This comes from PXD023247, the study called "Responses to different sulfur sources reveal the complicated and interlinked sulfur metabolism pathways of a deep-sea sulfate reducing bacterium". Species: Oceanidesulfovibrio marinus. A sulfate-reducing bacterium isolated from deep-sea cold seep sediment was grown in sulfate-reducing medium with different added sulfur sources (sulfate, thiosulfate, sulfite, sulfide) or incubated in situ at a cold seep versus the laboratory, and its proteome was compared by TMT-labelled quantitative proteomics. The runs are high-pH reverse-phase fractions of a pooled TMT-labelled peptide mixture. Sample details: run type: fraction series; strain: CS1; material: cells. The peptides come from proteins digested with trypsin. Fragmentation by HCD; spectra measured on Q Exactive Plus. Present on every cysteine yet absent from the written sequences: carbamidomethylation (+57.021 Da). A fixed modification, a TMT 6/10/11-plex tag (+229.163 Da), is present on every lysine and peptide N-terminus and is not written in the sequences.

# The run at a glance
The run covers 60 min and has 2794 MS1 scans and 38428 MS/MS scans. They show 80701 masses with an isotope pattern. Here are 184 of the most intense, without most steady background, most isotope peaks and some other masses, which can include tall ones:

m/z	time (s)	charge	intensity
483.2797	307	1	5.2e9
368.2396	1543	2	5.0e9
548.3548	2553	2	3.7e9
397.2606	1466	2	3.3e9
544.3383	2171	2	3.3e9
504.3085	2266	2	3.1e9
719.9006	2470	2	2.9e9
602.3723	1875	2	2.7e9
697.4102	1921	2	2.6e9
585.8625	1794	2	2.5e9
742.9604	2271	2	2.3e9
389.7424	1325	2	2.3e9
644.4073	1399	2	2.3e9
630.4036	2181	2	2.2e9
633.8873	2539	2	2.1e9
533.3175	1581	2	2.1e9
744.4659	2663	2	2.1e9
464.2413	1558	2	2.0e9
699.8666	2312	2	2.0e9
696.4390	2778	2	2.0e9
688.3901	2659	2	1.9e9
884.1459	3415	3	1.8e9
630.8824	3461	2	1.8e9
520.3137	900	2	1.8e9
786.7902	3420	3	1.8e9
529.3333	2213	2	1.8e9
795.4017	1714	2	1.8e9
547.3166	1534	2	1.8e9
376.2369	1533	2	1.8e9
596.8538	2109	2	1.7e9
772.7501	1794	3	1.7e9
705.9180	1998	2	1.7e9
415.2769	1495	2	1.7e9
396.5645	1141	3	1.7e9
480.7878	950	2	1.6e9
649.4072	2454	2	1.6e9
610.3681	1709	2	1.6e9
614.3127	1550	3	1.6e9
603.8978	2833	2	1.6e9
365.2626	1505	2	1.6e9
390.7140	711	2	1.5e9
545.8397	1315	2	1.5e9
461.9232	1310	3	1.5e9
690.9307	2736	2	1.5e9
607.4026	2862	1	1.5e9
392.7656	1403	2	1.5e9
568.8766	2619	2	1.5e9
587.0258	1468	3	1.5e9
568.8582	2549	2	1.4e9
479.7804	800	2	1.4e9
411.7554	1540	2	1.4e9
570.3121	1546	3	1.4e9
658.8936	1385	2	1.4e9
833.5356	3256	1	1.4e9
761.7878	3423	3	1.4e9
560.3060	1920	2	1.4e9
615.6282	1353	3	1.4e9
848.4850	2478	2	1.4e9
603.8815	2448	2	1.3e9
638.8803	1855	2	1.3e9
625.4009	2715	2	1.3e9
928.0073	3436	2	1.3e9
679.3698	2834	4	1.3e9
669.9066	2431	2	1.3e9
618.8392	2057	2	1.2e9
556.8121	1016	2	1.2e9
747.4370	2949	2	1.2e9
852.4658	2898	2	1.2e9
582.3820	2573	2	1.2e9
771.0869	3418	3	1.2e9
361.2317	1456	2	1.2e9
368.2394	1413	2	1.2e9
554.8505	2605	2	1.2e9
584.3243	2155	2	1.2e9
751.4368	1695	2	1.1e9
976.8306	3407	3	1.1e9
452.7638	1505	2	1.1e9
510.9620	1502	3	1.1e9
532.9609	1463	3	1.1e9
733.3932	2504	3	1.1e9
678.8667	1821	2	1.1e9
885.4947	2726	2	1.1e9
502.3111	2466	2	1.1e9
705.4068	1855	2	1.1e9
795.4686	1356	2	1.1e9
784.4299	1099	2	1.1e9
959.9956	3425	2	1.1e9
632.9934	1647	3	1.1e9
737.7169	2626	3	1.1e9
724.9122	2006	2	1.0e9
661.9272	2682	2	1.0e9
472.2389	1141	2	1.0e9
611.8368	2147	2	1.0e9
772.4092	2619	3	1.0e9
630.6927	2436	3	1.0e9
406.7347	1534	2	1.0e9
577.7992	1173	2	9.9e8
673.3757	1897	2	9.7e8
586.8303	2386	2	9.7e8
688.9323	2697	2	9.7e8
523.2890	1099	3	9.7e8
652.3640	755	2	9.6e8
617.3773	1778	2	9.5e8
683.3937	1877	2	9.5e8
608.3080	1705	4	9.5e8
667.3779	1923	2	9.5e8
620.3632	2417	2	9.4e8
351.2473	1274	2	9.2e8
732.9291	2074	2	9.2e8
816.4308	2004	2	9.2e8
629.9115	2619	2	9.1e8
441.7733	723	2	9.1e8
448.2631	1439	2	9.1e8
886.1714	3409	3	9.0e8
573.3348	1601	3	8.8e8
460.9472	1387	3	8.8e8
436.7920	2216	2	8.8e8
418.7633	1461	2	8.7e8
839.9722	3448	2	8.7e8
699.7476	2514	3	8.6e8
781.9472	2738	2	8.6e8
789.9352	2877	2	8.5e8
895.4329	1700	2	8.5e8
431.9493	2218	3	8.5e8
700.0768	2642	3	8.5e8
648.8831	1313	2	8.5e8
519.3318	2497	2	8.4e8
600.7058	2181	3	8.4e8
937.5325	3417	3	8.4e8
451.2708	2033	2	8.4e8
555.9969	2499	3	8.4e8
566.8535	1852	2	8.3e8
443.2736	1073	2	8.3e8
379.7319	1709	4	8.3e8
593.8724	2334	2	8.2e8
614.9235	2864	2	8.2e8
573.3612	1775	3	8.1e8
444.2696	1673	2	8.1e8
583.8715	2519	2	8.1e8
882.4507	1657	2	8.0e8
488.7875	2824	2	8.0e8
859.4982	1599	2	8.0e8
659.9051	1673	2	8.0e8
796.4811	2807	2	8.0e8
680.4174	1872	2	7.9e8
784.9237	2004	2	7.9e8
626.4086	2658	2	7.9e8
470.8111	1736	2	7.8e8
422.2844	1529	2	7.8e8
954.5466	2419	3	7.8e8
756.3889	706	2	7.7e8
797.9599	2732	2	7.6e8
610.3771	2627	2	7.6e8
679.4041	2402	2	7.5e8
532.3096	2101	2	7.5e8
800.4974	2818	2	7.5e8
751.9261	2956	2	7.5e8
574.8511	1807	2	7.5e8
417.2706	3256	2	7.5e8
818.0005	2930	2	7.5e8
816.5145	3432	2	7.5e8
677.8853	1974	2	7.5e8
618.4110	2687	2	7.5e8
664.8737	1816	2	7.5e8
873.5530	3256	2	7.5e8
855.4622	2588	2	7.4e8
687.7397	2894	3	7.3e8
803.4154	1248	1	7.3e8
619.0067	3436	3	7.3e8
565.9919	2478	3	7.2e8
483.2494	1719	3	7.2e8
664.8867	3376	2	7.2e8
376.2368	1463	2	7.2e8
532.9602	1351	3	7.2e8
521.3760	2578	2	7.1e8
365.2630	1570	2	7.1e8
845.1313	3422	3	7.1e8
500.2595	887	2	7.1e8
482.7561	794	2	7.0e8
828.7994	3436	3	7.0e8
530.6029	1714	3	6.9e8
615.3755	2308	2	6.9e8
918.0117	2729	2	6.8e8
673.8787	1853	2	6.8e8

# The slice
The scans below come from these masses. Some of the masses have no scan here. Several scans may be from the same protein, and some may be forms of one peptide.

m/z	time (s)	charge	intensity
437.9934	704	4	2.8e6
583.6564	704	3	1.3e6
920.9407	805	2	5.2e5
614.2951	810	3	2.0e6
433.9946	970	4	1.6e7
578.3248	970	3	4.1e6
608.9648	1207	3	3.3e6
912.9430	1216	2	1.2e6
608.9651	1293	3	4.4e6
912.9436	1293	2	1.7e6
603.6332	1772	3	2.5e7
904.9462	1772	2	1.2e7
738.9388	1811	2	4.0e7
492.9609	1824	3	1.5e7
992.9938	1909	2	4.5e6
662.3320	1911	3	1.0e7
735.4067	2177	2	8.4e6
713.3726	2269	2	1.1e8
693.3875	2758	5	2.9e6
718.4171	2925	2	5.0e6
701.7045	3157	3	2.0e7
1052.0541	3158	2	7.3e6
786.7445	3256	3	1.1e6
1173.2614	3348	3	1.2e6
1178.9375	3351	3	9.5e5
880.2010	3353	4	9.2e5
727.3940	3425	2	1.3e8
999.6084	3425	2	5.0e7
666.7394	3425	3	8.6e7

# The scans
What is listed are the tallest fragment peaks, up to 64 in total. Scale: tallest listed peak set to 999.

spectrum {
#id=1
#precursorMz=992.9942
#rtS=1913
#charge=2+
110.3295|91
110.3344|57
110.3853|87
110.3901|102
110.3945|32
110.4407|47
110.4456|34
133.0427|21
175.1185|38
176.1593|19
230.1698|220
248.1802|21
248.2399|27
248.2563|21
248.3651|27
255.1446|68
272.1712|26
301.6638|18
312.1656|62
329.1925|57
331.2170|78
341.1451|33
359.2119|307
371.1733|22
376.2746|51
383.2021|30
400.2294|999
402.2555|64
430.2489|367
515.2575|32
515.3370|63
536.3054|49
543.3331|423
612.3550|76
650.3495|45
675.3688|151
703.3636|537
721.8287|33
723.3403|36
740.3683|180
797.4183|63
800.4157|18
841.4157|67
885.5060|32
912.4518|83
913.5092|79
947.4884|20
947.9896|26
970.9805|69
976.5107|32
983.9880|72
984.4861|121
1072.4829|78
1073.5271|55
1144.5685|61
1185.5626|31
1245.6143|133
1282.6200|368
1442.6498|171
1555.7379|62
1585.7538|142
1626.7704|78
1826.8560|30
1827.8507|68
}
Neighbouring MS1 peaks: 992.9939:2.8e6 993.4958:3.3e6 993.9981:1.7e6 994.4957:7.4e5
Identified fragments: 175.1185 [y1], 272.1712 [y2], 329.1925 [y3], 400.2294 [y4], 515.2575 [y5], 740.3683 [y7], 841.4157 [y8], 912.4518 [y9], 1072.4829 [y10], 1185.5626 [y11], 1282.6200 [y12], 1442.6498 [y13], 721.8287 [y13^2], 1555.7379 [y14], 1626.7704 [y15], 359.2119 [b1], 430.2489 [b2], 543.3331 [b3], 703.3636 [b4], 800.4157 [b5], 1073.5271 [b7], 1144.5685 [b8], 1245.6143 [b9], 1585.7538 [b12], 255.1446 [y2-17], 312.1656 [y3-17], 383.2021 [y4-17], 723.3403 [y7-17], 331.2170 [a1], 402.2555 [a2], 515.3370 [a3], 675.3688 [a4], 983.9880 [precursor-18^2], 984.4861 [precursor-17^2], 341.1451 [int PQD], 371.1733 [int LCP], 133.0427 [C(cam) immonium], 230.1698 [intact tag]
Potential peptides: {"EALCPLCATPQDAGPR": "99%"}
Source protein: Radical SAM protein (E8L03_17120, A0ABX6NIX3)

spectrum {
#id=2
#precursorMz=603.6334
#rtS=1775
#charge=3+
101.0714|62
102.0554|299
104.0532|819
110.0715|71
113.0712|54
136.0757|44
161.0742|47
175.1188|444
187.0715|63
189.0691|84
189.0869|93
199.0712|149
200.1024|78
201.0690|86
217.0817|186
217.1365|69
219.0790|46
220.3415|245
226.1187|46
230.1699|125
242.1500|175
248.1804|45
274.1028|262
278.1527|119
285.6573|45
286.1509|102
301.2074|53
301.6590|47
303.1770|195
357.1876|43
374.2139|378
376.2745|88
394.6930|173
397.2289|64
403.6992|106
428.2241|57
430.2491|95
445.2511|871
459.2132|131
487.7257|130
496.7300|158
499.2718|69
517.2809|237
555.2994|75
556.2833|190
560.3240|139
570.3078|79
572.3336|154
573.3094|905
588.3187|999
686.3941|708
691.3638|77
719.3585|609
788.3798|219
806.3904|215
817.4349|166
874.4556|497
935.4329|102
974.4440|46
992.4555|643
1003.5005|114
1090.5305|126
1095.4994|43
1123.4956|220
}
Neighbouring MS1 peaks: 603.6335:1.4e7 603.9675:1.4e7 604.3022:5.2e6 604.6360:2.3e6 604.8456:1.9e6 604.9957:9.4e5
Identified fragments: 175.1188 [y1], 303.1770 [y2], 374.2139 [y3], 445.2511 [y4], 573.3094 [y5], 686.3941 [y6], 817.4349 [y7], 874.4556 [y8], 1003.5005 [y9], 1090.5305 [y10], 301.2074 [b1], 430.2491 [b2], 517.2809 [b3], 588.3187 [b4], 719.3585 [b5], 806.3904 [b6], 935.4329 [b7], 992.4555 [b8], 1123.4956 [b9], 286.1509 [y2-17], 357.1876 [y3-17], 428.2241 [y4-17], 556.2833 [y5-17], 499.2718 [b3-18], 570.3078 [b4-18], 788.3798 [b6-18], 974.4440 [b8-18], 560.3240 [a4], 691.3638 [a5], 1095.4994 [a9], 161.0742 [int GM-28], 187.0715 [int EG], 189.0691 [int GM], 189.0869 [int ES-28], 199.0712 [int ES-18], 200.1024 [int QA], 201.0690 [int MS-18], 217.0817 [int ES], 219.0790 [int MS], 242.1500 [int LQ], 274.1028 [int SEG], 101.0714 [Q immonium], 102.0554 [E immonium], 104.0532 [M immonium], 230.1699 [intact tag]
Potential peptides: {"AESAMSEGMLQAAQR": "99%"}
Source protein: HAMP domain-containing protein (E8L03_10725, A0ABX6NID9)

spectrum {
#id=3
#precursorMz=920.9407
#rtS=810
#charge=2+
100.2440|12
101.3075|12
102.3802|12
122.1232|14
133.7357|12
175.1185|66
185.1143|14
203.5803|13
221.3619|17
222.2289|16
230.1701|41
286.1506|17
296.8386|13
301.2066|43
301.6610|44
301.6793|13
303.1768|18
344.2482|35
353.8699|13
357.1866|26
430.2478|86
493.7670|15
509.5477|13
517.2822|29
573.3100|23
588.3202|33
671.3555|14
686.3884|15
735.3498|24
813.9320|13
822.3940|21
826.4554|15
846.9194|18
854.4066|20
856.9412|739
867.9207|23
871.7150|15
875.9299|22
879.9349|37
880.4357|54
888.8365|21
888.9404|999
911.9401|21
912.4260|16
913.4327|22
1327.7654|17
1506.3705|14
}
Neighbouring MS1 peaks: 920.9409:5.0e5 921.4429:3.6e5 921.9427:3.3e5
Against scan 2, this peptide measures about 31.99 Da heavier. Recurring here: that scan's b1, b2, b3, b4, y1, y2, y5 and y6.
Identified fragments: 175.1185 [y1], 303.1768 [y2], 573.3100 [y5], 686.3884 [y6], 301.2066 [b1], 430.2478 [b2], 517.2822 [b3], 588.3202 [b4], 735.3498 [b5], 822.3940 [b6], 286.1506 [y2-17], 357.1866 [y3-17], 826.4554 [y8-64], 671.3555 [b5-64], 888.9404 [precursor-64^2], 911.9401 [precursor-18^2], 912.4260 [precursor-17^2], 230.1701 [intact tag]
Potential peptides: {"AESAM(ox)SEGM(ox)LQAAQR": "99%"}
Source protein: HAMP domain-containing protein (E8L03_10725, A0ABX6NID9)

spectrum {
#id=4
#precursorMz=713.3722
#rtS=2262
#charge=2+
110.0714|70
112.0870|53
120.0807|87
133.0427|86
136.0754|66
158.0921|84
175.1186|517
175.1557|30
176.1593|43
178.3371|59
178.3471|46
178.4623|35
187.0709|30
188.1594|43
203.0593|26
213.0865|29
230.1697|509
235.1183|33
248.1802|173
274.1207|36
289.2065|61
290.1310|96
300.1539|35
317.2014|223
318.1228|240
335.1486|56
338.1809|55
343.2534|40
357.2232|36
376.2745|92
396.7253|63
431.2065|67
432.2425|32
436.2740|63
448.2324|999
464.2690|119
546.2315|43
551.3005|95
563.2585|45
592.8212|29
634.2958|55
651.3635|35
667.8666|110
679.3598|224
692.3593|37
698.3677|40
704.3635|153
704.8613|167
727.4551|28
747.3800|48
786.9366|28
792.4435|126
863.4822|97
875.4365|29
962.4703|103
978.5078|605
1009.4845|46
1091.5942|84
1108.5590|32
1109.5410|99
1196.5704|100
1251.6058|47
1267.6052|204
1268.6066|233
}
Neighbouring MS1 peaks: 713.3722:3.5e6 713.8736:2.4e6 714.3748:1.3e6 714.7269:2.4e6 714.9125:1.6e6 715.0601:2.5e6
Identified fragments: 175.1186 [y1], 335.1486 [y2], 448.2324 [y3], 563.2585 [y4], 634.2958 [y5], 747.3800 [y6], 875.4365 [y7], 962.4703 [y8], 1109.5410 [y9], 317.2014 [b1], 464.2690 [b2], 551.3005 [b3], 679.3598 [b4], 792.4435 [b5], 863.4822 [b6], 978.5078 [b7], 1091.5942 [b8], 158.0921 [y1-17], 318.1228 [y2-17], 431.2065 [y3-17], 546.2315 [y4-17], 289.2065 [a1], 436.2740 [a2], 651.3635 [a4], 704.3635 [precursor-18^2], 704.8613 [precursor-17^2], 187.0709 [int AD], 274.1207 [int LC], 300.1539 [int LAD], 112.0870 [R-17 immonium], 120.0807 [F immonium], 133.0427 [C(cam) immonium], 230.1697 [intact tag]
Potential peptides: {"SFSQLADLCR": "99%"}
Source protein: Aminopeptidase P family protein (E8L03_02305, A0ABX6NB64)

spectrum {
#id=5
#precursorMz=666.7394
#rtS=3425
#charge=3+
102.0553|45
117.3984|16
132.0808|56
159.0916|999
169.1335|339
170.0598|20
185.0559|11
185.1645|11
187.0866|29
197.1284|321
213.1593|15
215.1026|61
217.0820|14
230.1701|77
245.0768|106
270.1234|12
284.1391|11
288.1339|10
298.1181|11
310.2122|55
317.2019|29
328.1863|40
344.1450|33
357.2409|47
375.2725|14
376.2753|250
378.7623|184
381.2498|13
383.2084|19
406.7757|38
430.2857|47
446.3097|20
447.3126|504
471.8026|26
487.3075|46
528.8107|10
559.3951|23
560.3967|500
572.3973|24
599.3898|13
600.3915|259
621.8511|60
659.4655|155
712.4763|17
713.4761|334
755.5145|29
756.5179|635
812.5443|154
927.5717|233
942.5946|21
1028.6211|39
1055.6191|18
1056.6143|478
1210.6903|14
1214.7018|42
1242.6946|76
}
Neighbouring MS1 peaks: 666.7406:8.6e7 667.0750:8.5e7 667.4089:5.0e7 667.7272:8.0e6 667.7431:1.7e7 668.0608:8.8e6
Identified fragments: 376.2753 [y1], 447.3126 [y2], 560.3967 [y3], 659.4655 [y4], 756.5179 [y5], 378.7623 [y5^2], 942.5946 [y6], 471.8026 [y6^2], 317.2019 [b1], 430.2857 [b2], 487.3075 [b3], 600.3915 [b4], 713.4761 [b5], 812.5443 [b6], 927.5717 [b7], 1056.6143 [b8], 1242.6946 [b9], 572.3973 [a4], 1028.6211 [a8], 1214.7018 [a9], 169.1335 [int PV-28], 185.1645 [int LV-28], 197.1284 [int PV], 213.1593 [int LV], 215.1026 [int VD], 217.0820 [int DE-28], 245.0768 [int DE], 284.1391 [int WP], 310.2122 [int PVI], 328.1863 [int LVD], 344.1450 [int VDE], 381.2498 [int PVIA], 383.2084 [int WPV], 102.0553 [E immonium], 159.0916 [W immonium], 230.1701 [intact tag]
Potential peptides: {"SIGLLVDEWPVIAK": "99%"}
Source protein: Aminopeptidase P family protein (E8L03_02305, A0ABX6NB64)

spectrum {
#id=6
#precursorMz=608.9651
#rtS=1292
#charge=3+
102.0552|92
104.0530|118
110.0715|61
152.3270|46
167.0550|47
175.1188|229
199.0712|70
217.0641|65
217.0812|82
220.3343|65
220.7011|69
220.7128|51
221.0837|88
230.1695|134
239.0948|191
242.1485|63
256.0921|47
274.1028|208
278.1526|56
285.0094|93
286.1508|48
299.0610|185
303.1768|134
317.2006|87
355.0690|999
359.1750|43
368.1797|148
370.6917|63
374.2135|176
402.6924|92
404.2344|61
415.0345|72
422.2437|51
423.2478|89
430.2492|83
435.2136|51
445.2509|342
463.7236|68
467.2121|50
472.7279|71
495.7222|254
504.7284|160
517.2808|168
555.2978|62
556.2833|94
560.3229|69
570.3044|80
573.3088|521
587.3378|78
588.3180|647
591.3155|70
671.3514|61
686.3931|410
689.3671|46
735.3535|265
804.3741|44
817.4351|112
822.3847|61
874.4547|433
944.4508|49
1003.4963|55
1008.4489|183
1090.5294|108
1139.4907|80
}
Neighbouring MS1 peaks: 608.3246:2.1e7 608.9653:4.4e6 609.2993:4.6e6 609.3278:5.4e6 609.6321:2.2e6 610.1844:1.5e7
Relative to scan 3, the neutral mass is about 15.99 Da lighter. The peaks in common include scan 3's b3, b4, b5, b6, y1, y2, y5 and y6.
Identified fragments: 175.1188 [y1], 303.1768 [y2], 374.2135 [y3], 445.2509 [y4], 573.3088 [y5], 686.3931 [y6], 817.4351 [y7], 874.4547 [y8], 1003.4963 [y9], 1090.5294 [y10], 430.2492 [b2], 517.2808 [b3], 588.3180 [b4], 735.3535 [b5], 822.3847 [b6], 1008.4489 [b8], 1139.4907 [b9], 286.1508 [y2-17], 556.2833 [y5-17], 570.3044 [b4-18], 671.3514 [b5-64], 804.3741 [b6-18], 944.4508 [b8-64], 560.3229 [a4], 199.0712 [int ES-18], 217.0812 [int ES], 242.1485 [int LQ], 256.0921 [int SEG-18], 274.1028 [int SEG], 102.0552 [E immonium], 104.0530 [M immonium], 230.1695 [intact tag]
Potential peptides: {"AESAM(ox)SEGMLQAAQR": "99%"}
Source protein: HAMP domain-containing protein (E8L03_10725, A0ABX6NID9)

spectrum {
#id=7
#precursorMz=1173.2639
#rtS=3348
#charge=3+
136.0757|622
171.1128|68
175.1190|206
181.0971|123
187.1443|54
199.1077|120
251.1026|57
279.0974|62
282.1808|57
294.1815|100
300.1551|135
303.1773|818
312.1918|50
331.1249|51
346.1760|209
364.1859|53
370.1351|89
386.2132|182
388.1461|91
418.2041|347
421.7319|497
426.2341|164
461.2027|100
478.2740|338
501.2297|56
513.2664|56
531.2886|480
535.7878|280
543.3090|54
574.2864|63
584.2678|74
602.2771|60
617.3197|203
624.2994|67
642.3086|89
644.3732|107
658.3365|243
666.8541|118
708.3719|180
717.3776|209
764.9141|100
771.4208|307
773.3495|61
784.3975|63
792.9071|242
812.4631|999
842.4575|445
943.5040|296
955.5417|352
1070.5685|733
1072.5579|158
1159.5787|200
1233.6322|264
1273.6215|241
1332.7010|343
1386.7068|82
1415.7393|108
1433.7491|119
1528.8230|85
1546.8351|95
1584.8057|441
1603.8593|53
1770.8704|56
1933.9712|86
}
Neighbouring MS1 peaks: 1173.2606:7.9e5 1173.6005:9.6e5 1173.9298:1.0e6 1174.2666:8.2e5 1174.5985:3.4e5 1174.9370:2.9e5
Identified fragments: 175.1190 [y1], 303.1773 [y3], 418.2041 [y4], 531.2886 [y5], 644.3732 [y6], 812.4631 [y8], 943.5040 [y9], 1159.5787 [y11], 1273.6215 [y12], 1386.7068 [y13], 1584.8057 [y15], 792.9071 [y15^2], 1770.8704 [y17], 543.3090 [b3], 658.3365 [b4], 771.4208 [b5], 842.4575 [b6], 955.5417 [b7], 1070.5685 [b8], 1233.6322 [b9], 1332.7010 [b10], 1433.7491 [b11], 1546.8351 [b12], 1603.8593 [b13], 1933.9712 [b17], 784.3975 [y15-17^2], 1415.7393 [b11-18], 1528.8230 [b12-18], 171.1128 [int LG], 181.0971 [int PT-18], 199.1077 [int PT], 251.1026 [int DY-28], 279.0974 [int DY], 282.1808 [int PAI], 294.1815 [int PTL-18], 300.1551 [int DLA], 312.1918 [int PTL], 331.1249 [int NSE], 346.1760 [int YVT-18], 364.1859 [int YVT], 426.2341 [int PTLN], 513.2664 [int PTLNS], 642.3086 [int PTLNSE], 136.0757 [Y immonium]
Potential peptides: {"ANQDLALDYVTLGGSGEPTLNSEMPAIIDGAR": "99%"}
Source protein: Radical SAM protein (E8L03_17120, A0ABX6NIX3)

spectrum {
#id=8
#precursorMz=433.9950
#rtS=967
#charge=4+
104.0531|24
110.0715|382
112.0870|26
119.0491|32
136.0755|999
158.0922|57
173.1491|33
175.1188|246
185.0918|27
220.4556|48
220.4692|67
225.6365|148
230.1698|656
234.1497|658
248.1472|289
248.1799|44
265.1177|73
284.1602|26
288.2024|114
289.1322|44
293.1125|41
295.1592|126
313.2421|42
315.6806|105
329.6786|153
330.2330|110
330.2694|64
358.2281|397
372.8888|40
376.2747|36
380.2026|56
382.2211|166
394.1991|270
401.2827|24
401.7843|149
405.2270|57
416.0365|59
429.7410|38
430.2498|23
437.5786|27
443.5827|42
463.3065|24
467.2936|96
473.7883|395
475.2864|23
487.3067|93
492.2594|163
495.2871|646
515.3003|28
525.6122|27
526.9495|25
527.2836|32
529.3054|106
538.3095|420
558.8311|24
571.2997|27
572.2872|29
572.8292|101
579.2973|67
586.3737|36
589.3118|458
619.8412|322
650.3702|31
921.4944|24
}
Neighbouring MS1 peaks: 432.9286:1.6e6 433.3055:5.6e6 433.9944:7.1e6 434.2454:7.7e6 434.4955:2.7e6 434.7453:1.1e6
Identified fragments: 175.1188 [y1], 405.2270 [y3], 492.2594 [y4], 589.3118 [y5], 295.1592 [y5^2], 473.7883 [y6^2], 538.3095 [y7^2], 619.8412 [y8^2], 358.2281 [b1], 495.2871 [b2], 248.1472 [b2^2], 329.6786 [b3^2], 394.1991 [b4^2], 572.8292 [b5^2], 382.2211 [b5^3], 443.5827 [b7^3], 158.0922 [y1-17], 289.1322 [y2-17], 571.2997 [y5-18], 572.2872 [y5-17], 529.3054 [y7-18^2], 330.2330 [a1], 467.2936 [a2], 429.7410 [precursor-17^4], 185.0918 [int PS], 265.1177 [int YE-28], 284.1602 [int PSV], 293.1125 [int YE], 487.3067 [int EK], 650.3702 [int YEK], 104.0531 [M immonium], 110.0715 [H immonium], 112.0870 [R-17 immonium], 136.0755 [Y immonium], 230.1698 [intact tag]
Potential peptides: {"QHYEKPSVMR": "99%"}
Source protein: Small ribosomal subunit protein bS21 (rpsU, A0A6P1ZIG7)

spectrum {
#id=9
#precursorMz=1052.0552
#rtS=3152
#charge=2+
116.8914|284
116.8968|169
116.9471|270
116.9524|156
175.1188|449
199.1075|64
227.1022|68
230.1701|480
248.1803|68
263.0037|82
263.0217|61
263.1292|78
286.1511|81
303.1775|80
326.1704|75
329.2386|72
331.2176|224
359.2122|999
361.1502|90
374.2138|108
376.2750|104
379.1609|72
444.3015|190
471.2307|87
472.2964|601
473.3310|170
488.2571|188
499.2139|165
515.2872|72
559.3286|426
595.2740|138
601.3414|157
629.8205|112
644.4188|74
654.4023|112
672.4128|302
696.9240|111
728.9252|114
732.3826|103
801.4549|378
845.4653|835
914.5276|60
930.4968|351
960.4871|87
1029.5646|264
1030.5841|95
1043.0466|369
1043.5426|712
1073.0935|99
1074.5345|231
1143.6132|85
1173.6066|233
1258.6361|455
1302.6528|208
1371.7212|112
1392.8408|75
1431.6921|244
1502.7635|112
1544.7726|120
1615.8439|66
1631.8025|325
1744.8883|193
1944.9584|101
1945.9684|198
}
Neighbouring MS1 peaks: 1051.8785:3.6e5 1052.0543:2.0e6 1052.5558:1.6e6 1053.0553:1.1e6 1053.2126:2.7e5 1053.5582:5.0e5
Identified fragments: 175.1188 [y1], 303.1775 [y2], 374.2138 [y3], 488.2571 [y4], 601.3414 [y5], 732.3826 [y6], 845.4653 [y7], 960.4871 [y8], 1074.5345 [y9], 1173.6066 [y10], 1302.6528 [y11], 1431.6921 [y12], 1544.7726 [y13], 1631.8025 [y14], 1744.8883 [y15], 359.2122 [b1], 472.2964 [b2], 559.3286 [b3], 672.4128 [b4], 801.4549 [b5], 930.4968 [b6], 1029.5646 [b7], 1143.6132 [b8], 1258.6361 [b9], 1371.7212 [b10], 1502.7635 [b11], 1615.8439 [b12], 286.1511 [y2-17], 471.2307 [y4-17], 654.4023 [b4-18], 331.2176 [a1], 444.3015 [a2], 644.4188 [a4], 1043.0466 [precursor-18^2], 1043.5426 [precursor-17^2], 230.1701 [intact tag]
Potential peptides: {"EISLEEVNDLMLNAQR": "99%"}
Source protein: HAMP domain-containing protein (E8L03_10725, A0ABX6NID9)

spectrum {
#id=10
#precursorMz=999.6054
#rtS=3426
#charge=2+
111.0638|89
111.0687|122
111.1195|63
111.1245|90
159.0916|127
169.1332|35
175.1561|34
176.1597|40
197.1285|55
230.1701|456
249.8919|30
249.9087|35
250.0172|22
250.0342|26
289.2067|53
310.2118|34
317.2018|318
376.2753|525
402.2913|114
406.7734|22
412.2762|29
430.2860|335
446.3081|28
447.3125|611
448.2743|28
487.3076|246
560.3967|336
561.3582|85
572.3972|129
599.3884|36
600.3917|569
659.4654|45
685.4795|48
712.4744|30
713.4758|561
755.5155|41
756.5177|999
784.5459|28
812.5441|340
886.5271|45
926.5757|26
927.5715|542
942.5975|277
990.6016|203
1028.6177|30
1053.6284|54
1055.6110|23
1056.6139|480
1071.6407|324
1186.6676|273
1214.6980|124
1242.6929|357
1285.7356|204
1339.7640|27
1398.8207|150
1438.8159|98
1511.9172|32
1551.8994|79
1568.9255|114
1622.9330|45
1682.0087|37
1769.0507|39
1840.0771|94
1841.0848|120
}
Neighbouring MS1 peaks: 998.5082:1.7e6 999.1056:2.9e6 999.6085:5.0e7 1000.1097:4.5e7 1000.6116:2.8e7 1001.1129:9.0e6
Same neutral mass as scan 5, at another charge and at about the same time. The peaks in common include scan 5's b8, b9, y1, y2, y3, y4, y5 and y6.
Identified fragments: 376.2753 [y1], 447.3125 [y2], 560.3967 [y3], 659.4654 [y4], 756.5177 [y5], 942.5975 [y6], 1071.6407 [y7], 1186.6676 [y8], 1285.7356 [y9], 1398.8207 [y10], 1568.9255 [y12], 1682.0087 [y13], 317.2018 [b1], 430.2860 [b2], 487.3076 [b3], 600.3917 [b4], 713.4758 [b5], 812.5441 [b6], 927.5715 [b7], 1056.6139 [b8], 1242.6929 [b9], 1438.8159 [b11], 1551.8994 [b12], 1622.9330 [b13], 1053.6284 [y7-18], 412.2762 [b2-18], 289.2067 [a1], 402.2913 [a2], 572.3972 [a4], 685.4795 [a5], 784.5459 [a6], 1028.6177 [a8], 1214.6980 [a9], 990.6016 [precursor-18^2], 169.1332 [int PV-28], 197.1285 [int PV], 310.2118 [int PVI], 159.0916 [W immonium], 230.1701 [intact tag]
Potential peptides: {"SIGLLVDEWPVIAK": "99%"}
Source protein: Aminopeptidase P family protein (E8L03_02305, A0ABX6NB64)

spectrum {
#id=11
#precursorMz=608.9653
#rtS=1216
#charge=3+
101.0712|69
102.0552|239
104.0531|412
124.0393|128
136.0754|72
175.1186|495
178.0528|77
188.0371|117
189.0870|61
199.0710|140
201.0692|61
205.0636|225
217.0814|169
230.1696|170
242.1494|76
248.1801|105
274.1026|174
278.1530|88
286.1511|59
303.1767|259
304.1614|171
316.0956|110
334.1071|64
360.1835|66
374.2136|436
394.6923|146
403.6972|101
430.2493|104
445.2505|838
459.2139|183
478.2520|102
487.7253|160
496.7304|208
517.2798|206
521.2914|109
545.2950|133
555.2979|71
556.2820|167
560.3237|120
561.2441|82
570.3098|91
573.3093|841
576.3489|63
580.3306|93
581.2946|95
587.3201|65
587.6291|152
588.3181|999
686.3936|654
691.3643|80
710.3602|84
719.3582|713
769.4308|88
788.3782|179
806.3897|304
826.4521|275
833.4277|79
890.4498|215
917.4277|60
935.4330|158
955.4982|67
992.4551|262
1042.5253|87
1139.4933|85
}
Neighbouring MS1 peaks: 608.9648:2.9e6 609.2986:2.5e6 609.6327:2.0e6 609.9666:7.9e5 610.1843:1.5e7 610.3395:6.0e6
Same precursor as scan 6. A modification may sit on another residue here, which would move the fragments between the two sites. The peaks in common include that scan's b4, b9, y1, y2, y3, y4, y5 and y6.
Identified fragments: 175.1186 [y1], 303.1767 [y2], 374.2136 [y3], 445.2505 [y4], 573.3093 [y5], 686.3936 [y6], 833.4277 [y7], 890.4498 [y8], 430.2493 [b2], 517.2798 [b3], 588.3181 [b4], 719.3582 [b5], 806.3897 [b6], 935.4330 [b7], 992.4551 [b8], 1139.4933 [b9], 286.1511 [y2-17], 556.2820 [y5-17], 769.4308 [y7-64], 826.4521 [y8-64], 955.4982 [y9-64], 1042.5253 [y10-64], 570.3098 [b4-18], 788.3782 [b6-18], 917.4277 [b7-18], 560.3237 [a4], 691.3643 [a5], 587.6291 [precursor-64^3], 189.0870 [int ES-28], 199.0710 [int ES-18], 205.0636 [int GM(ox)], 217.0814 [int ES], 242.1494 [int LQ], 274.1026 [int SEG], 316.0956 [int EGM(ox)-18], 334.1071 [int EGM(ox)], 101.0712 [Q immonium], 102.0552 [E immonium], 104.0531 [M immonium], 230.1696 [intact tag]
Potential peptides: {"AESAMSEGM(ox)LQAAQR": "99%"}
Source protein: HAMP domain-containing protein (E8L03_10725, A0ABX6NID9)

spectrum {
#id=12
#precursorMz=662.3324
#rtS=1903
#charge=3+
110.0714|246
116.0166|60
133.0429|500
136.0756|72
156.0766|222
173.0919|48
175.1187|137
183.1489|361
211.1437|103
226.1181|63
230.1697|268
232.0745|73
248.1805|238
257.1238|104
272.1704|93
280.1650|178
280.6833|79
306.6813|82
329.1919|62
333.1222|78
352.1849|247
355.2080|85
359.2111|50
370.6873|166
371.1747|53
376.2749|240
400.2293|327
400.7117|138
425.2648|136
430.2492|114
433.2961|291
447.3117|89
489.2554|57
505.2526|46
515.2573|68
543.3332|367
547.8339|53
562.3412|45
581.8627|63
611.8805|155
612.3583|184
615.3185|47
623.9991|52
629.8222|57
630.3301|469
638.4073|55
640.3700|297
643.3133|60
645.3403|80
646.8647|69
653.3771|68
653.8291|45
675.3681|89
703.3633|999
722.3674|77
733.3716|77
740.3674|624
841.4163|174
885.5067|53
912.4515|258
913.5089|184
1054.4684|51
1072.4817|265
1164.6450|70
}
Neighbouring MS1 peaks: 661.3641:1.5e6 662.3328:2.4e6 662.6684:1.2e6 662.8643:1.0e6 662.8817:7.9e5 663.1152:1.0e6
The same neutral mass as scan 1, in a different charge state and at about the same time. The peaks in common include scan 1's y2, y3, y4, y5, y7, y8, y9 and y10.
Identified fragments: 175.1187 [y1], 272.1704 [y2], 329.1919 [y3], 400.2293 [y4], 515.2573 [y5], 643.3133 [y6], 740.3674 [y7], 370.6873 [y7^2], 841.4163 [y8], 912.4515 [y9], 1072.4817 [y10], 359.2111 [b1], 430.2492 [b2], 543.3332 [b3], 703.3633 [b4], 1054.4684 [y10-18], 675.3681 [a4], 226.1181 [int AGP], 333.1222 [int CAT], 371.1747 [int LCP], 133.0429 [C(cam) immonium], 230.1697 [intact tag]
Potential peptides: {"EALCPLCATPQDAGPR": "99%"}
Source protein: Radical SAM protein (E8L03_17120, A0ABX6NIX3)

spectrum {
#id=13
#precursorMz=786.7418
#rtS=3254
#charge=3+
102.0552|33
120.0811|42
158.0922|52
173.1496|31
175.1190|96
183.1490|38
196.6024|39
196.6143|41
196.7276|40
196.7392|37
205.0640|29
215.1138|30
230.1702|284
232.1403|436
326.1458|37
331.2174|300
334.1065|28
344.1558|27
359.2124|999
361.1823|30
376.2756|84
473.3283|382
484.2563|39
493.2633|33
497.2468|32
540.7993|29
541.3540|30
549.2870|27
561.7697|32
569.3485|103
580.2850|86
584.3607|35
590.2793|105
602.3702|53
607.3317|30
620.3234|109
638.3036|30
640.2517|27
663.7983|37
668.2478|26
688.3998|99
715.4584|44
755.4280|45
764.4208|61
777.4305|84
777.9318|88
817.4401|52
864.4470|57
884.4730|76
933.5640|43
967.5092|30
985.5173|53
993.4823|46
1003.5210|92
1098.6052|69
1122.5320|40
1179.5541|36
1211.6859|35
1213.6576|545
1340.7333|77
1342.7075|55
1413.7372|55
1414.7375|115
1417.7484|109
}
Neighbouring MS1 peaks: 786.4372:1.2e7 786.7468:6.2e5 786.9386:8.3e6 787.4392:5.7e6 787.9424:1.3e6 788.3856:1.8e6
Identified fragments: 376.2756 [y1], 473.3283 [y2], 602.3702 [y3], 715.4584 [y4], 933.5640 [y6], 549.2870 [b3], 620.3234 [b4], 864.4470 [b6], 993.4823 [b7], 1122.5320 [b8], 1179.5541 [b9], 584.3607 [y3-18], 102.0552 [E immonium], 120.0811 [F immonium], 230.1702 [intact tag]
Potential peptides: {"GFDAPFEEGM(ox)VFALEPK": "99%"}
Source protein: Aminopeptidase P family protein (E8L03_02305, A0ABX6NB64)
Looks chimeric with: EPIWETLIEGR (2+, m/z 786.44): 175.1190 [y1], 232.1403 [y2], 361.1823 [y3], 569.3485 [b3], 688.3998 [y6], 755.4280 [b4], 817.4401 [y7], 884.4730 [b5], 985.5173 [b6], 1003.5210 [y8], 1098.6052 [b7], 1211.6859 [b8], 1213.6576 [y10], 1340.7333 [b9]

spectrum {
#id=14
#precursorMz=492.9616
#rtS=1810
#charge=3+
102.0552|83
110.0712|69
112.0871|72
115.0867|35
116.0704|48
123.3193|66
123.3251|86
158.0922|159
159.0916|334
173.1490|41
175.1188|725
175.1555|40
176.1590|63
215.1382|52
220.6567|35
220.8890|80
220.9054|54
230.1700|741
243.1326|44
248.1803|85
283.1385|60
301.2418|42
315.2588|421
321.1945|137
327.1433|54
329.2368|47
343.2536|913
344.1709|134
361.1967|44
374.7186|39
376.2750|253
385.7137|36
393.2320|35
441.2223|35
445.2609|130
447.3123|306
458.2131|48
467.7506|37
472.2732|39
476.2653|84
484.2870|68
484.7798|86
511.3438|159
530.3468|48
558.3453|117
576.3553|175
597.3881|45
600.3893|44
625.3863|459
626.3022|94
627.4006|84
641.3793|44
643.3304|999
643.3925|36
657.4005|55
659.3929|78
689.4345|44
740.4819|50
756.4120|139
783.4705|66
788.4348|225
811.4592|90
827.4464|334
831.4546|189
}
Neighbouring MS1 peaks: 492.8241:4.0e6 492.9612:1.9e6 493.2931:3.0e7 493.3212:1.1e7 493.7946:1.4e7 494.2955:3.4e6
Identified fragments: 376.2750 [y1], 447.3123 [y2], 576.3553 [y3], 689.4345 [y4], 445.2609 [b2], 558.3453 [b3], 659.3929 [b4], 788.4348 [b5], 641.3793 [b4-18], 530.3468 [a3], 102.0552 [E immonium], 230.1700 [intact tag]
Potential peptides: {"TNITEIEAK": "90%"}
Source protein: HAMP domain-containing protein (E8L03_10725, A0ABX6NID9)

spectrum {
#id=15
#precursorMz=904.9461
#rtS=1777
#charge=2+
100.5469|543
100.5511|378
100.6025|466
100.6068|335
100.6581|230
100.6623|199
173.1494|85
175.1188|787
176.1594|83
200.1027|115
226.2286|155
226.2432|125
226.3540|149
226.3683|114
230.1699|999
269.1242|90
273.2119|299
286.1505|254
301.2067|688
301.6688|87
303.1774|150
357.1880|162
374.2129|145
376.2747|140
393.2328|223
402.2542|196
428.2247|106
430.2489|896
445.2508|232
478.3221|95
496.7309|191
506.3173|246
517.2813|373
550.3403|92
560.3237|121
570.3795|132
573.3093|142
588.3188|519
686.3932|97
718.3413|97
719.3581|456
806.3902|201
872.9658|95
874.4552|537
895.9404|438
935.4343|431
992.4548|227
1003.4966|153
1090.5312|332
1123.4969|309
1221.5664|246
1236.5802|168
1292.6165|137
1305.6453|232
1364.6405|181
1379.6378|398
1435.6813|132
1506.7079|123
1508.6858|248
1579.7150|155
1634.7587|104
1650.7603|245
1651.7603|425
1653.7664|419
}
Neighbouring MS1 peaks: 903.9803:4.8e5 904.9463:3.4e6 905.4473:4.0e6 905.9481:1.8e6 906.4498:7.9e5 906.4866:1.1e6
Same neutral mass as scan 2, at another charge and at about the same time. The peaks in common include scan 2's y2, y3, y4, y5, y6, y8, y9 and y10.
Identified fragments: 175.1188 [y1], 303.1774 [y2], 374.2129 [y3], 445.2508 [y4], 573.3093 [y5], 686.3932 [y6], 874.4552 [y8], 1003.4966 [y9], 1090.5312 [y10], 1221.5664 [y11], 1292.6165 [y12], 1379.6378 [y13], 1508.6858 [y14], 301.2067 [b1], 430.2489 [b2], 517.2813 [b3], 588.3188 [b4], 719.3581 [b5], 806.3902 [b6], 935.4343 [b7], 992.4548 [b8], 1123.4969 [b9], 1236.5802 [b10], 1364.6405 [b11], 1435.6813 [b12], 1506.7079 [b13], 1634.7587 [b14], 286.1505 [y2-17], 357.1880 [y3-17], 428.2247 [y4-17], 273.2119 [a1], 402.2542 [a2], 560.3237 [a4], 895.9404 [precursor-18^2], 200.1027 [int QA], 230.1699 [intact tag]
Potential peptides: {"AESAMSEGMLQAAQR": "99%"}
Source protein: HAMP domain-containing protein (E8L03_10725, A0ABX6NID9)

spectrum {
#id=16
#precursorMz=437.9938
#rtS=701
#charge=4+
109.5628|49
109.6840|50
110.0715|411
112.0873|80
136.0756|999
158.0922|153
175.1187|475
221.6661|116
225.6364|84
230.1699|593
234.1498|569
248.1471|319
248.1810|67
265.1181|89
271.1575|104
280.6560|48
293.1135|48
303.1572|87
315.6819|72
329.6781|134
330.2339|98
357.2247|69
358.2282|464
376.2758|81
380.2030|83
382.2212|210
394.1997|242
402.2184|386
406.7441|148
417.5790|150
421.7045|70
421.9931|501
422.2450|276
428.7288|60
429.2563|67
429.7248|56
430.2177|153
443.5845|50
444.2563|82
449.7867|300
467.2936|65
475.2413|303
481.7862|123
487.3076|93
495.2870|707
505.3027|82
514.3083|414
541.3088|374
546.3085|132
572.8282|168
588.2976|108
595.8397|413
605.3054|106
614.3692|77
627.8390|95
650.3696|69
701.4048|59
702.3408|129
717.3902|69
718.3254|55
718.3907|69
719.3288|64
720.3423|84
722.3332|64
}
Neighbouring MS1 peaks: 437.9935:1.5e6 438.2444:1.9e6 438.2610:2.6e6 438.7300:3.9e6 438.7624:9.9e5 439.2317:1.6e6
Relative to scan 8, this peptide measures about 16.00 Da heavier. The peaks in common include that scan's b2, b2^2, b3^2, b4^2, b5^2, b5^3, b7^3 and y1. Shifted by that mass, divided by the ion's charge: scan 8's y5 to 605.3054, y5^2 to 303.1572, y6^2 to 481.7862, y7^2 to 546.3085, y8^2 to 627.8390.
Identified fragments: 175.1187 [y1], 605.3054 [y5], 303.1572 [y5^2], 481.7862 [y6^2], 546.3085 [y7^2], 627.8390 [y8^2], 358.2282 [b1], 495.2870 [b2], 248.1471 [b2^2], 329.6781 [b3^2], 394.1997 [b4^2], 572.8282 [b5^2], 382.2212 [b5^3], 443.5845 [b7^3], 158.0922 [y1-17], 357.2247 [y3-64], 444.2563 [y4-64], 541.3088 [y5-64], 271.1575 [y5-64^2], 449.7867 [y6-64^2], 514.3083 [y7-64^2], 595.8397 [y8-64^2], 330.2339 [a1], 467.2936 [a2], 421.9931 [precursor-64^4], 265.1181 [int YE-28], 293.1135 [int YE], 487.3076 [int EK], 650.3696 [int YEK], 110.0715 [H immonium], 112.0873 [R-17 immonium], 136.0756 [Y immonium], 230.1699 [intact tag], 422.2450 [precursor-64^4 iso1]
Potential peptides: {"QHYEKPSVM(ox)R": "99%"}
Source protein: Small ribosomal subunit protein bS21 (rpsU, A0A6P1ZIG7)

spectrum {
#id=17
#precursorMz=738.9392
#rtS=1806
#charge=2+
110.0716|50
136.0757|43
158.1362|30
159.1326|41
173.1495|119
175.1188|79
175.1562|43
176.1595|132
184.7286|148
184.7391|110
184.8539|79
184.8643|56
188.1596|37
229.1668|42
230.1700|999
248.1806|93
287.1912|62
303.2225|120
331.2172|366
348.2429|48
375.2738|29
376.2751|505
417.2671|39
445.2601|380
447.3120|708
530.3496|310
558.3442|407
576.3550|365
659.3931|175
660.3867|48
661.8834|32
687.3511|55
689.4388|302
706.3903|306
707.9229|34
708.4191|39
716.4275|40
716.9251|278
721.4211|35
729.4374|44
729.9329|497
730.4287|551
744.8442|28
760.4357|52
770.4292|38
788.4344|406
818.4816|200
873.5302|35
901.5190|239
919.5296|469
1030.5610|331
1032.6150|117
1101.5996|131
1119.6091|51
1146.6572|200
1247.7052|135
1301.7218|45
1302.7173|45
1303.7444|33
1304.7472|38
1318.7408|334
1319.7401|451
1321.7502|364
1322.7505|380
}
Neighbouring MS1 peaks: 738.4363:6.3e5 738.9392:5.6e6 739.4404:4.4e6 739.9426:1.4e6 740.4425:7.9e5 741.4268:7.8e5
Same neutral mass as scan 14, at another charge and at about the same time. The peaks in common include that scan's b2, b3, b4, b5, y1, y2, y3 and y4.
Identified fragments: 376.2751 [y1], 447.3120 [y2], 576.3550 [y3], 689.4388 [y4], 818.4816 [y5], 919.5296 [y6], 1032.6150 [y7], 1146.6572 [y8], 331.2172 [b1], 445.2601 [b2], 558.3442 [b3], 659.3931 [b4], 788.4344 [b5], 901.5190 [b6], 1030.5610 [b7], 1101.5996 [b8], 770.4292 [b5-18], 303.2225 [a1], 417.2671 [a2], 530.3496 [a3], 760.4357 [a5], 729.9329 [precursor-18^2], 730.4287 [precursor-17^2], 230.1700 [intact tag]
Potential peptides: {"TNITEIEAK": "99%"}
Source protein: HAMP domain-containing protein (E8L03_10725, A0ABX6NID9)

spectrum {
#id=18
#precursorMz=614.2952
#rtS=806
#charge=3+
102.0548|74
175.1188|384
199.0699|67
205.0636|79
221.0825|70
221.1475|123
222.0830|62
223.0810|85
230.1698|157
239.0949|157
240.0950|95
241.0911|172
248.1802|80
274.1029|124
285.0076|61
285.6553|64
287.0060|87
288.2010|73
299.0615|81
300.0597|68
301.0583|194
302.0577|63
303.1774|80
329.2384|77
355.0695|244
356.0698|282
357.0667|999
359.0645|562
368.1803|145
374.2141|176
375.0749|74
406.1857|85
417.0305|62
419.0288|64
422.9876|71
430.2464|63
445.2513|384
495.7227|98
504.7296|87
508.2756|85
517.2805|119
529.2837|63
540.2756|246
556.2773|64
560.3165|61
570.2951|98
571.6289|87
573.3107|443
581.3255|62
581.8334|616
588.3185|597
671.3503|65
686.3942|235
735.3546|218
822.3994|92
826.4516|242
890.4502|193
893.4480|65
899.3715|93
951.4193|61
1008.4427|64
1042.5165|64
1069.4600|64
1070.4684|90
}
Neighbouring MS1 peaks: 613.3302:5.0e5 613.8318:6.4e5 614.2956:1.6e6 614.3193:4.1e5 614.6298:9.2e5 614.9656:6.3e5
The same neutral mass as scan 3, at another charge and at about the same time. Shared peaks include that scan's b2, b3, b4, b5, y1, y2, y5 and y6.
Identified fragments: 175.1188 [y1], 303.1774 [y2], 374.2141 [y3], 445.2513 [y4], 573.3107 [y5], 686.3942 [y6], 890.4502 [y8], 430.2464 [b2], 517.2805 [b3], 588.3185 [b4], 735.3546 [b5], 951.4193 [b7], 1008.4427 [b8], 556.2773 [y5-17], 826.4516 [y8-64], 274.1029 [int SEG], 102.0548 [E immonium], 230.1698 [intact tag]
Potential peptides: {"AESAM(ox)SEGM(ox)LQAAQR": "99%"}
Source protein: HAMP domain-containing protein (E8L03_10725, A0ABX6NID9)

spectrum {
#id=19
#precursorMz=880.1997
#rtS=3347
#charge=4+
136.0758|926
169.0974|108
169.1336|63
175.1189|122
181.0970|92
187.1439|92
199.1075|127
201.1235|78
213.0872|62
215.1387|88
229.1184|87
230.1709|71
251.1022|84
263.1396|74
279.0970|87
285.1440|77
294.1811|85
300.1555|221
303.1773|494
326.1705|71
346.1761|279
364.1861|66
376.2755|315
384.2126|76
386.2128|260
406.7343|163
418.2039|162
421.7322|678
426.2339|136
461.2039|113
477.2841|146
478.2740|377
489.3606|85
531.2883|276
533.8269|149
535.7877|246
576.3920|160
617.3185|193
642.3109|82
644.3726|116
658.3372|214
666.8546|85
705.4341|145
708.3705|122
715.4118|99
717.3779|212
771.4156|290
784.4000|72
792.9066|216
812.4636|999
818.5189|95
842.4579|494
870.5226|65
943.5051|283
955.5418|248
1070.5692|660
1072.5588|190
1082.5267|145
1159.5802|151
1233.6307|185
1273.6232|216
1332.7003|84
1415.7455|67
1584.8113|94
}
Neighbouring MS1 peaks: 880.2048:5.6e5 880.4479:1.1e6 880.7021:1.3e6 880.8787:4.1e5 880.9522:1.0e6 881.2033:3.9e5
The same neutral mass as scan 7, in a different charge state and at about the same time. Recurring here: scan 7's y5, y6, y8, y9, y11, y12, y15 and y15^2.
Identified fragments: 175.1189 [y1], 303.1773 [y3], 418.2039 [y4], 531.2883 [y5], 644.3726 [y6], 715.4118 [y7], 812.4636 [y8], 406.7343 [y8^2], 943.5051 [y9], 1159.5802 [y11], 1273.6232 [y12], 1584.8113 [y15], 792.9066 [y15^2], 658.3372 [b4], 771.4156 [b5], 842.4579 [b6], 955.5418 [b7], 1070.5692 [b8], 1233.6307 [b9], 1332.7003 [b10], 784.4000 [y15-17^2], 1415.7455 [b11-18], 169.0974 [int PA], 181.0970 [int PT-18], 187.1439 [int TL-28], 199.1075 [int PT], 201.1235 [int VT], 215.1387 [int TL], 229.1184 [int DL], 251.1022 [int DY-28], 263.1396 [int YV], 279.0970 [int DY], 300.1555 [int DLA], 346.1761 [int YVT-18], 364.1861 [int YVT], 426.2339 [int PTLN], 642.3109 [int PTLNSE], 136.0758 [Y immonium], 230.1709 [intact tag]
Potential peptides: {"ANQDLALDYVTLGGSGEPTLNSEMPAIIDGAR": "99%"}
Source protein: Radical SAM protein (E8L03_17120, A0ABX6NIX3)

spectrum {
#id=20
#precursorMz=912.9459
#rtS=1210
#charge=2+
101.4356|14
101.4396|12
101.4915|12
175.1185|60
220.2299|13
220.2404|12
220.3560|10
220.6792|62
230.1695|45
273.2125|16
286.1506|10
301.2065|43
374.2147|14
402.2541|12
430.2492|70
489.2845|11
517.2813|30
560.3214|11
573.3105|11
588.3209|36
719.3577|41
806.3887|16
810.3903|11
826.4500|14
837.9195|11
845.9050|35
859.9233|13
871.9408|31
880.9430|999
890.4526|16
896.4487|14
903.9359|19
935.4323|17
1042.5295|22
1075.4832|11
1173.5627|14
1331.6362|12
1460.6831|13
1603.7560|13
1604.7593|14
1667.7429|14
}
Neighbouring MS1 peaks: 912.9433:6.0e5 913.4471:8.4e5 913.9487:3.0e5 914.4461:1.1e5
The same neutral mass as scan 11, at another charge and at about the same time. Recurring here: scan 11's b4, b5, b6, b7, y1, y3, y5 and y8.
Identified fragments: 175.1185 [y1], 374.2147 [y3], 573.3105 [y5], 890.4526 [y8], 301.2065 [b1], 430.2492 [b2], 517.2813 [b3], 588.3209 [b4], 719.3577 [b5], 806.3887 [b6], 935.4323 [b7], 286.1506 [y2-17], 826.4500 [y8-64], 1042.5295 [y10-64], 1173.5627 [y11-64], 1331.6362 [y13-64], 1460.6831 [y14-64], 273.2125 [a1], 402.2541 [a2], 489.2845 [a3], 560.3214 [a4], 880.9430 [precursor-64^2], 903.9359 [precursor-18^2], 230.1695 [intact tag]
Potential peptides: {"AESAMSEGM(ox)LQAAQR": "99%"}
Source protein: HAMP domain-containing protein (E8L03_10725, A0ABX6NID9)

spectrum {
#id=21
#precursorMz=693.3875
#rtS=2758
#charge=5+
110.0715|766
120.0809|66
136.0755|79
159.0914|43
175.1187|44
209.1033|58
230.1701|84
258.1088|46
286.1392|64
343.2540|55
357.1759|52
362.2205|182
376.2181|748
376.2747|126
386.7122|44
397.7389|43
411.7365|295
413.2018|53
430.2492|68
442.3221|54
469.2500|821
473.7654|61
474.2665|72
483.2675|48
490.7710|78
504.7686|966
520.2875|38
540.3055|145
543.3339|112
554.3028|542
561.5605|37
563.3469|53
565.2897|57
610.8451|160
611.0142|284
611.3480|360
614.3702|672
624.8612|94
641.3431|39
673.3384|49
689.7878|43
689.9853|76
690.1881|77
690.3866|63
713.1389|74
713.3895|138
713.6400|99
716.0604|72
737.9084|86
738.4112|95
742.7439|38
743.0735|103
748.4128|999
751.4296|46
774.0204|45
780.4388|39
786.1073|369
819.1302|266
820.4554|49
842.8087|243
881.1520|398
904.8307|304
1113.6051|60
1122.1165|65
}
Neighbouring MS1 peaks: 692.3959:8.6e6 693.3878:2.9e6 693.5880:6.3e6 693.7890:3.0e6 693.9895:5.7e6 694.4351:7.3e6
Identified fragments: 175.1187 [y1], 483.2675 [y4], 624.8612 [y11^2], 737.9084 [y13^2], 611.0142 [y16^3], 716.0604 [y19^3], 1122.1165 [y20^2], 748.4128 [y20^3], 786.1073 [y21^3], 819.1302 [y22^3], 842.8087 [y23^3], 881.1520 [y24^3], 904.8307 [y25^3], 430.2492 [b2], 543.3339 [b3], 614.3702 [b4], 751.4296 [b5], 376.2181 [b5^2], 411.7365 [b6^2], 469.2500 [b7^2], 504.7686 [b8^2], 554.3028 [b9^2], 610.8451 [b10^2], 1113.6051 [y20-17^2], 689.7878 [precursor-18^5], 689.9853 [precursor-17^5], 209.1033 [int AH], 258.1088 [int ADA], 286.1392 [int DAV], 357.1759 [int ADAV], 413.2018 [int PSLD], 110.0715 [H immonium], 230.1701 [intact tag], 611.3480 [y16^3 iso1], 690.1881 [precursor-17^5 iso1], 690.3866 [precursor-17^5 iso2], 738.4112 [y13^2 iso1]
Potential peptides: {"AELAHADAVLPSLDSLRPEPLATLNRPNPR": "99%"}
Source protein: Radical SAM protein (E8L03_17120, A0ABX6NIX3)

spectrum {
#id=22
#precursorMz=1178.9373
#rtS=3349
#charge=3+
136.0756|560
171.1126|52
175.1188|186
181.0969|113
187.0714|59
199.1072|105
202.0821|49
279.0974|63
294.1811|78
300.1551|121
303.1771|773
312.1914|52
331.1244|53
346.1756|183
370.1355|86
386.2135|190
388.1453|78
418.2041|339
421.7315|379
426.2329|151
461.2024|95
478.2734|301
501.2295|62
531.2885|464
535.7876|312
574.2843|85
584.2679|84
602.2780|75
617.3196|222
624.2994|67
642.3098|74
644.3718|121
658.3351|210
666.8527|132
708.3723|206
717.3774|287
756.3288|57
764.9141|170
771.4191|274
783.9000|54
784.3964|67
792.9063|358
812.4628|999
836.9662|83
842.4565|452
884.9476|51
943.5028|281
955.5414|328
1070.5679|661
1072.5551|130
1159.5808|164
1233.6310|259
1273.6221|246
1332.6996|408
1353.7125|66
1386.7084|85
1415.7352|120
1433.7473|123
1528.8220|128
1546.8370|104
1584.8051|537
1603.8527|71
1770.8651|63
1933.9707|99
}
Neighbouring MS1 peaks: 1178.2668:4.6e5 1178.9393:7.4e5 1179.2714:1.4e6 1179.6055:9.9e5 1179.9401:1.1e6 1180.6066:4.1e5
Identified fragments: 175.1188 [y1], 303.1771 [y3], 418.2041 [y4], 531.2885 [y5], 644.3718 [y6], 812.4628 [y8], 943.5028 [y9], 1072.5551 [y10], 1159.5808 [y11], 1273.6221 [y12], 1386.7084 [y13], 658.3351 [b4], 771.4191 [b5], 842.4565 [b6], 955.5414 [b7], 1070.5679 [b8], 1233.6310 [b9], 1332.6996 [b10], 1433.7473 [b11], 1546.8370 [b12], 1603.8527 [b13], 1933.9707 [b17], 1415.7352 [b11-18], 1528.8220 [b12-18], 171.1126 [int LG], 187.0714 [int GE], 202.0821 [int NS], 279.0974 [int DY], 300.1551 [int DLA], 331.1244 [int NSE], 136.0756 [Y immonium]
Potential peptides: {"ANQDLALDYVTLGGSGEP(ox)TLNSEMPAIIDGAR via the M+1 peak": "90%"}
Source protein: Radical SAM protein (E8L03_17120, A0ABX6NIX3)

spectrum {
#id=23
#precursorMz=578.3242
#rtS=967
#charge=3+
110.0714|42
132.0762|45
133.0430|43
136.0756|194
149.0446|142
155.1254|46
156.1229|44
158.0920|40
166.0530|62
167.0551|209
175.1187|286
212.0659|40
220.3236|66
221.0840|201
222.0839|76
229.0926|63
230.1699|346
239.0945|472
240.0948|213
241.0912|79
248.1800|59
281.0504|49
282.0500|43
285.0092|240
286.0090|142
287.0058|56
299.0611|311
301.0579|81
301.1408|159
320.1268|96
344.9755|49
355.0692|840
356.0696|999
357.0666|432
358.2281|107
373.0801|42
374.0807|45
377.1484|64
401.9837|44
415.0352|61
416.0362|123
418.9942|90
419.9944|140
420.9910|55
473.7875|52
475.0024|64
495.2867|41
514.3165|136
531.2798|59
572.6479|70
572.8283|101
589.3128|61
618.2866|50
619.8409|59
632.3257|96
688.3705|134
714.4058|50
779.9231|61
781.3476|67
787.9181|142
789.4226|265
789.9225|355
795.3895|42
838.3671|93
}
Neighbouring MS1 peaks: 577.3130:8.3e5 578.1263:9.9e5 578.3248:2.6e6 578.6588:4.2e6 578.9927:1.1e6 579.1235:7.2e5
Same neutral mass as scan 8, at another charge and at about the same time. Shared peaks include that scan's b1, b2, b5^2, y1, y5, y6^2 and y8^2.
Identified fragments: 175.1187 [y1], 589.3128 [y5], 473.7875 [y6^2], 619.8409 [y8^2], 688.3705 [y9^2], 358.2281 [b1], 495.2867 [b2], 572.8283 [b5^2], 714.4058 [b8^2], 779.9231 [b9^2], 158.0920 [y1-17], 572.6479 [precursor-17^3], 110.0714 [H immonium], 136.0756 [Y immonium], 230.1699 [intact tag]
Potential peptides: {"QHYEKPSVMR": "90%"}
Source protein: Small ribosomal subunit protein bS21 (rpsU, A0A6P1ZIG7)

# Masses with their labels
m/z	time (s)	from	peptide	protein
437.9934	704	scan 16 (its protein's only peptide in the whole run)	QHYEKPSVM(ox)R	rpsU (rests on one peptide)
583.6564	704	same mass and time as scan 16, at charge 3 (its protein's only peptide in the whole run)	QHYEKPSVM(ox)R	rpsU (rests on one peptide)
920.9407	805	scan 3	AESAM(ox)SEGM(ox)LQAAQR	HAMP domain-containing protein (A0ABX6NID9)
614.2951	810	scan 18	AESAM(ox)SEGM(ox)LQAAQR	HAMP domain-containing protein (A0ABX6NID9)
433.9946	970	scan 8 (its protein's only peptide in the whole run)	QHYEKPSVMR	rpsU (rests on one peptide)
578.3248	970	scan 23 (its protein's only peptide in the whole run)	QHYEKPSVMR	rpsU (rests on one peptide)
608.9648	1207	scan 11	AESAMSEGM(ox)LQAAQR	HAMP domain-containing protein (A0ABX6NID9)
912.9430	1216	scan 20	AESAMSEGM(ox)LQAAQR	HAMP domain-containing protein (A0ABX6NID9)
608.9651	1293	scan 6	AESAM(ox)SEGMLQAAQR	HAMP domain-containing protein (A0ABX6NID9)
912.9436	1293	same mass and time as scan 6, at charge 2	AESAM(ox)SEGMLQAAQR	HAMP domain-containing protein (A0ABX6NID9)
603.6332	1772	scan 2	AESAMSEGMLQAAQR	HAMP domain-containing protein (A0ABX6NID9)
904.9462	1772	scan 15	AESAMSEGMLQAAQR	HAMP domain-containing protein (A0ABX6NID9)
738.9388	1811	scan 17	TNITEIEAK	HAMP domain-containing protein (A0ABX6NID9)
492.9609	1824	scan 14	TNITEIEAK	HAMP domain-containing protein (A0ABX6NID9)
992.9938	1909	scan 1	EALCPLCATPQDAGPR	Radical SAM protein (A0ABX6NIX3)
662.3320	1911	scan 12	EALCPLCATPQDAGPR	Radical SAM protein (A0ABX6NIX3)
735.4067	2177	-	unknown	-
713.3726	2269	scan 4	SFSQLADLCR	Aminopeptidase P family protein (A0ABX6NB64)
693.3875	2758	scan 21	AELAHADAVLPSLDSLRPEPLATLNRPNPR	Radical SAM protein (A0ABX6NIX3)
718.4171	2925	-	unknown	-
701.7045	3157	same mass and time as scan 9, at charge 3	EISLEEVNDLMLNAQR	HAMP domain-containing protein (A0ABX6NID9)
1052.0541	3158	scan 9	EISLEEVNDLMLNAQR	HAMP domain-containing protein (A0ABX6NID9)
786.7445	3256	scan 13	GFDAPFEEGM(ox)VFALEPK	Aminopeptidase P family protein (A0ABX6NB64)
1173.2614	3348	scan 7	ANQDLALDYVTLGGSGEPTLNSEMPAIIDGAR	Radical SAM protein (A0ABX6NIX3)
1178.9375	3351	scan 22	ANQDLALDYVTLGGSGEP(ox)TLNSEMPAIIDGAR via the M+1 peak	Radical SAM protein (A0ABX6NIX3)
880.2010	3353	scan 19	ANQDLALDYVTLGGSGEPTLNSEMPAIIDGAR	Radical SAM protein (A0ABX6NIX3)
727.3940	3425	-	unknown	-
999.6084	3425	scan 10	SIGLLVDEWPVIAK	Aminopeptidase P family protein (A0ABX6NB64)
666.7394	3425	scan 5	SIGLLVDEWPVIAK	Aminopeptidase P family protein (A0ABX6NB64)

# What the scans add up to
- Scans 1, 7, 12, 19, 21 and 22: 3 peptides of Radical SAM protein (E8L03_17120, A0ABX6NIX3). These scans cover residues 67-98, 122-151 and 237-252 of its 329 residues.
- Scans 2, 3, 6, 9, 11, 14, 15, 17, 18 and 20: 3 peptides of HAMP domain-containing protein (E8L03_10725, A0ABX6NID9). These scans cover residues 38-53, 277-285 and 310-324 of its 602 residues.
- Scans 4, 5, 10 and 13: 3 peptides of Aminopeptidase P family protein (E8L03_02305, A0ABX6NB64). These scans cover residues 88-97 and 340-370 of its 406 residues.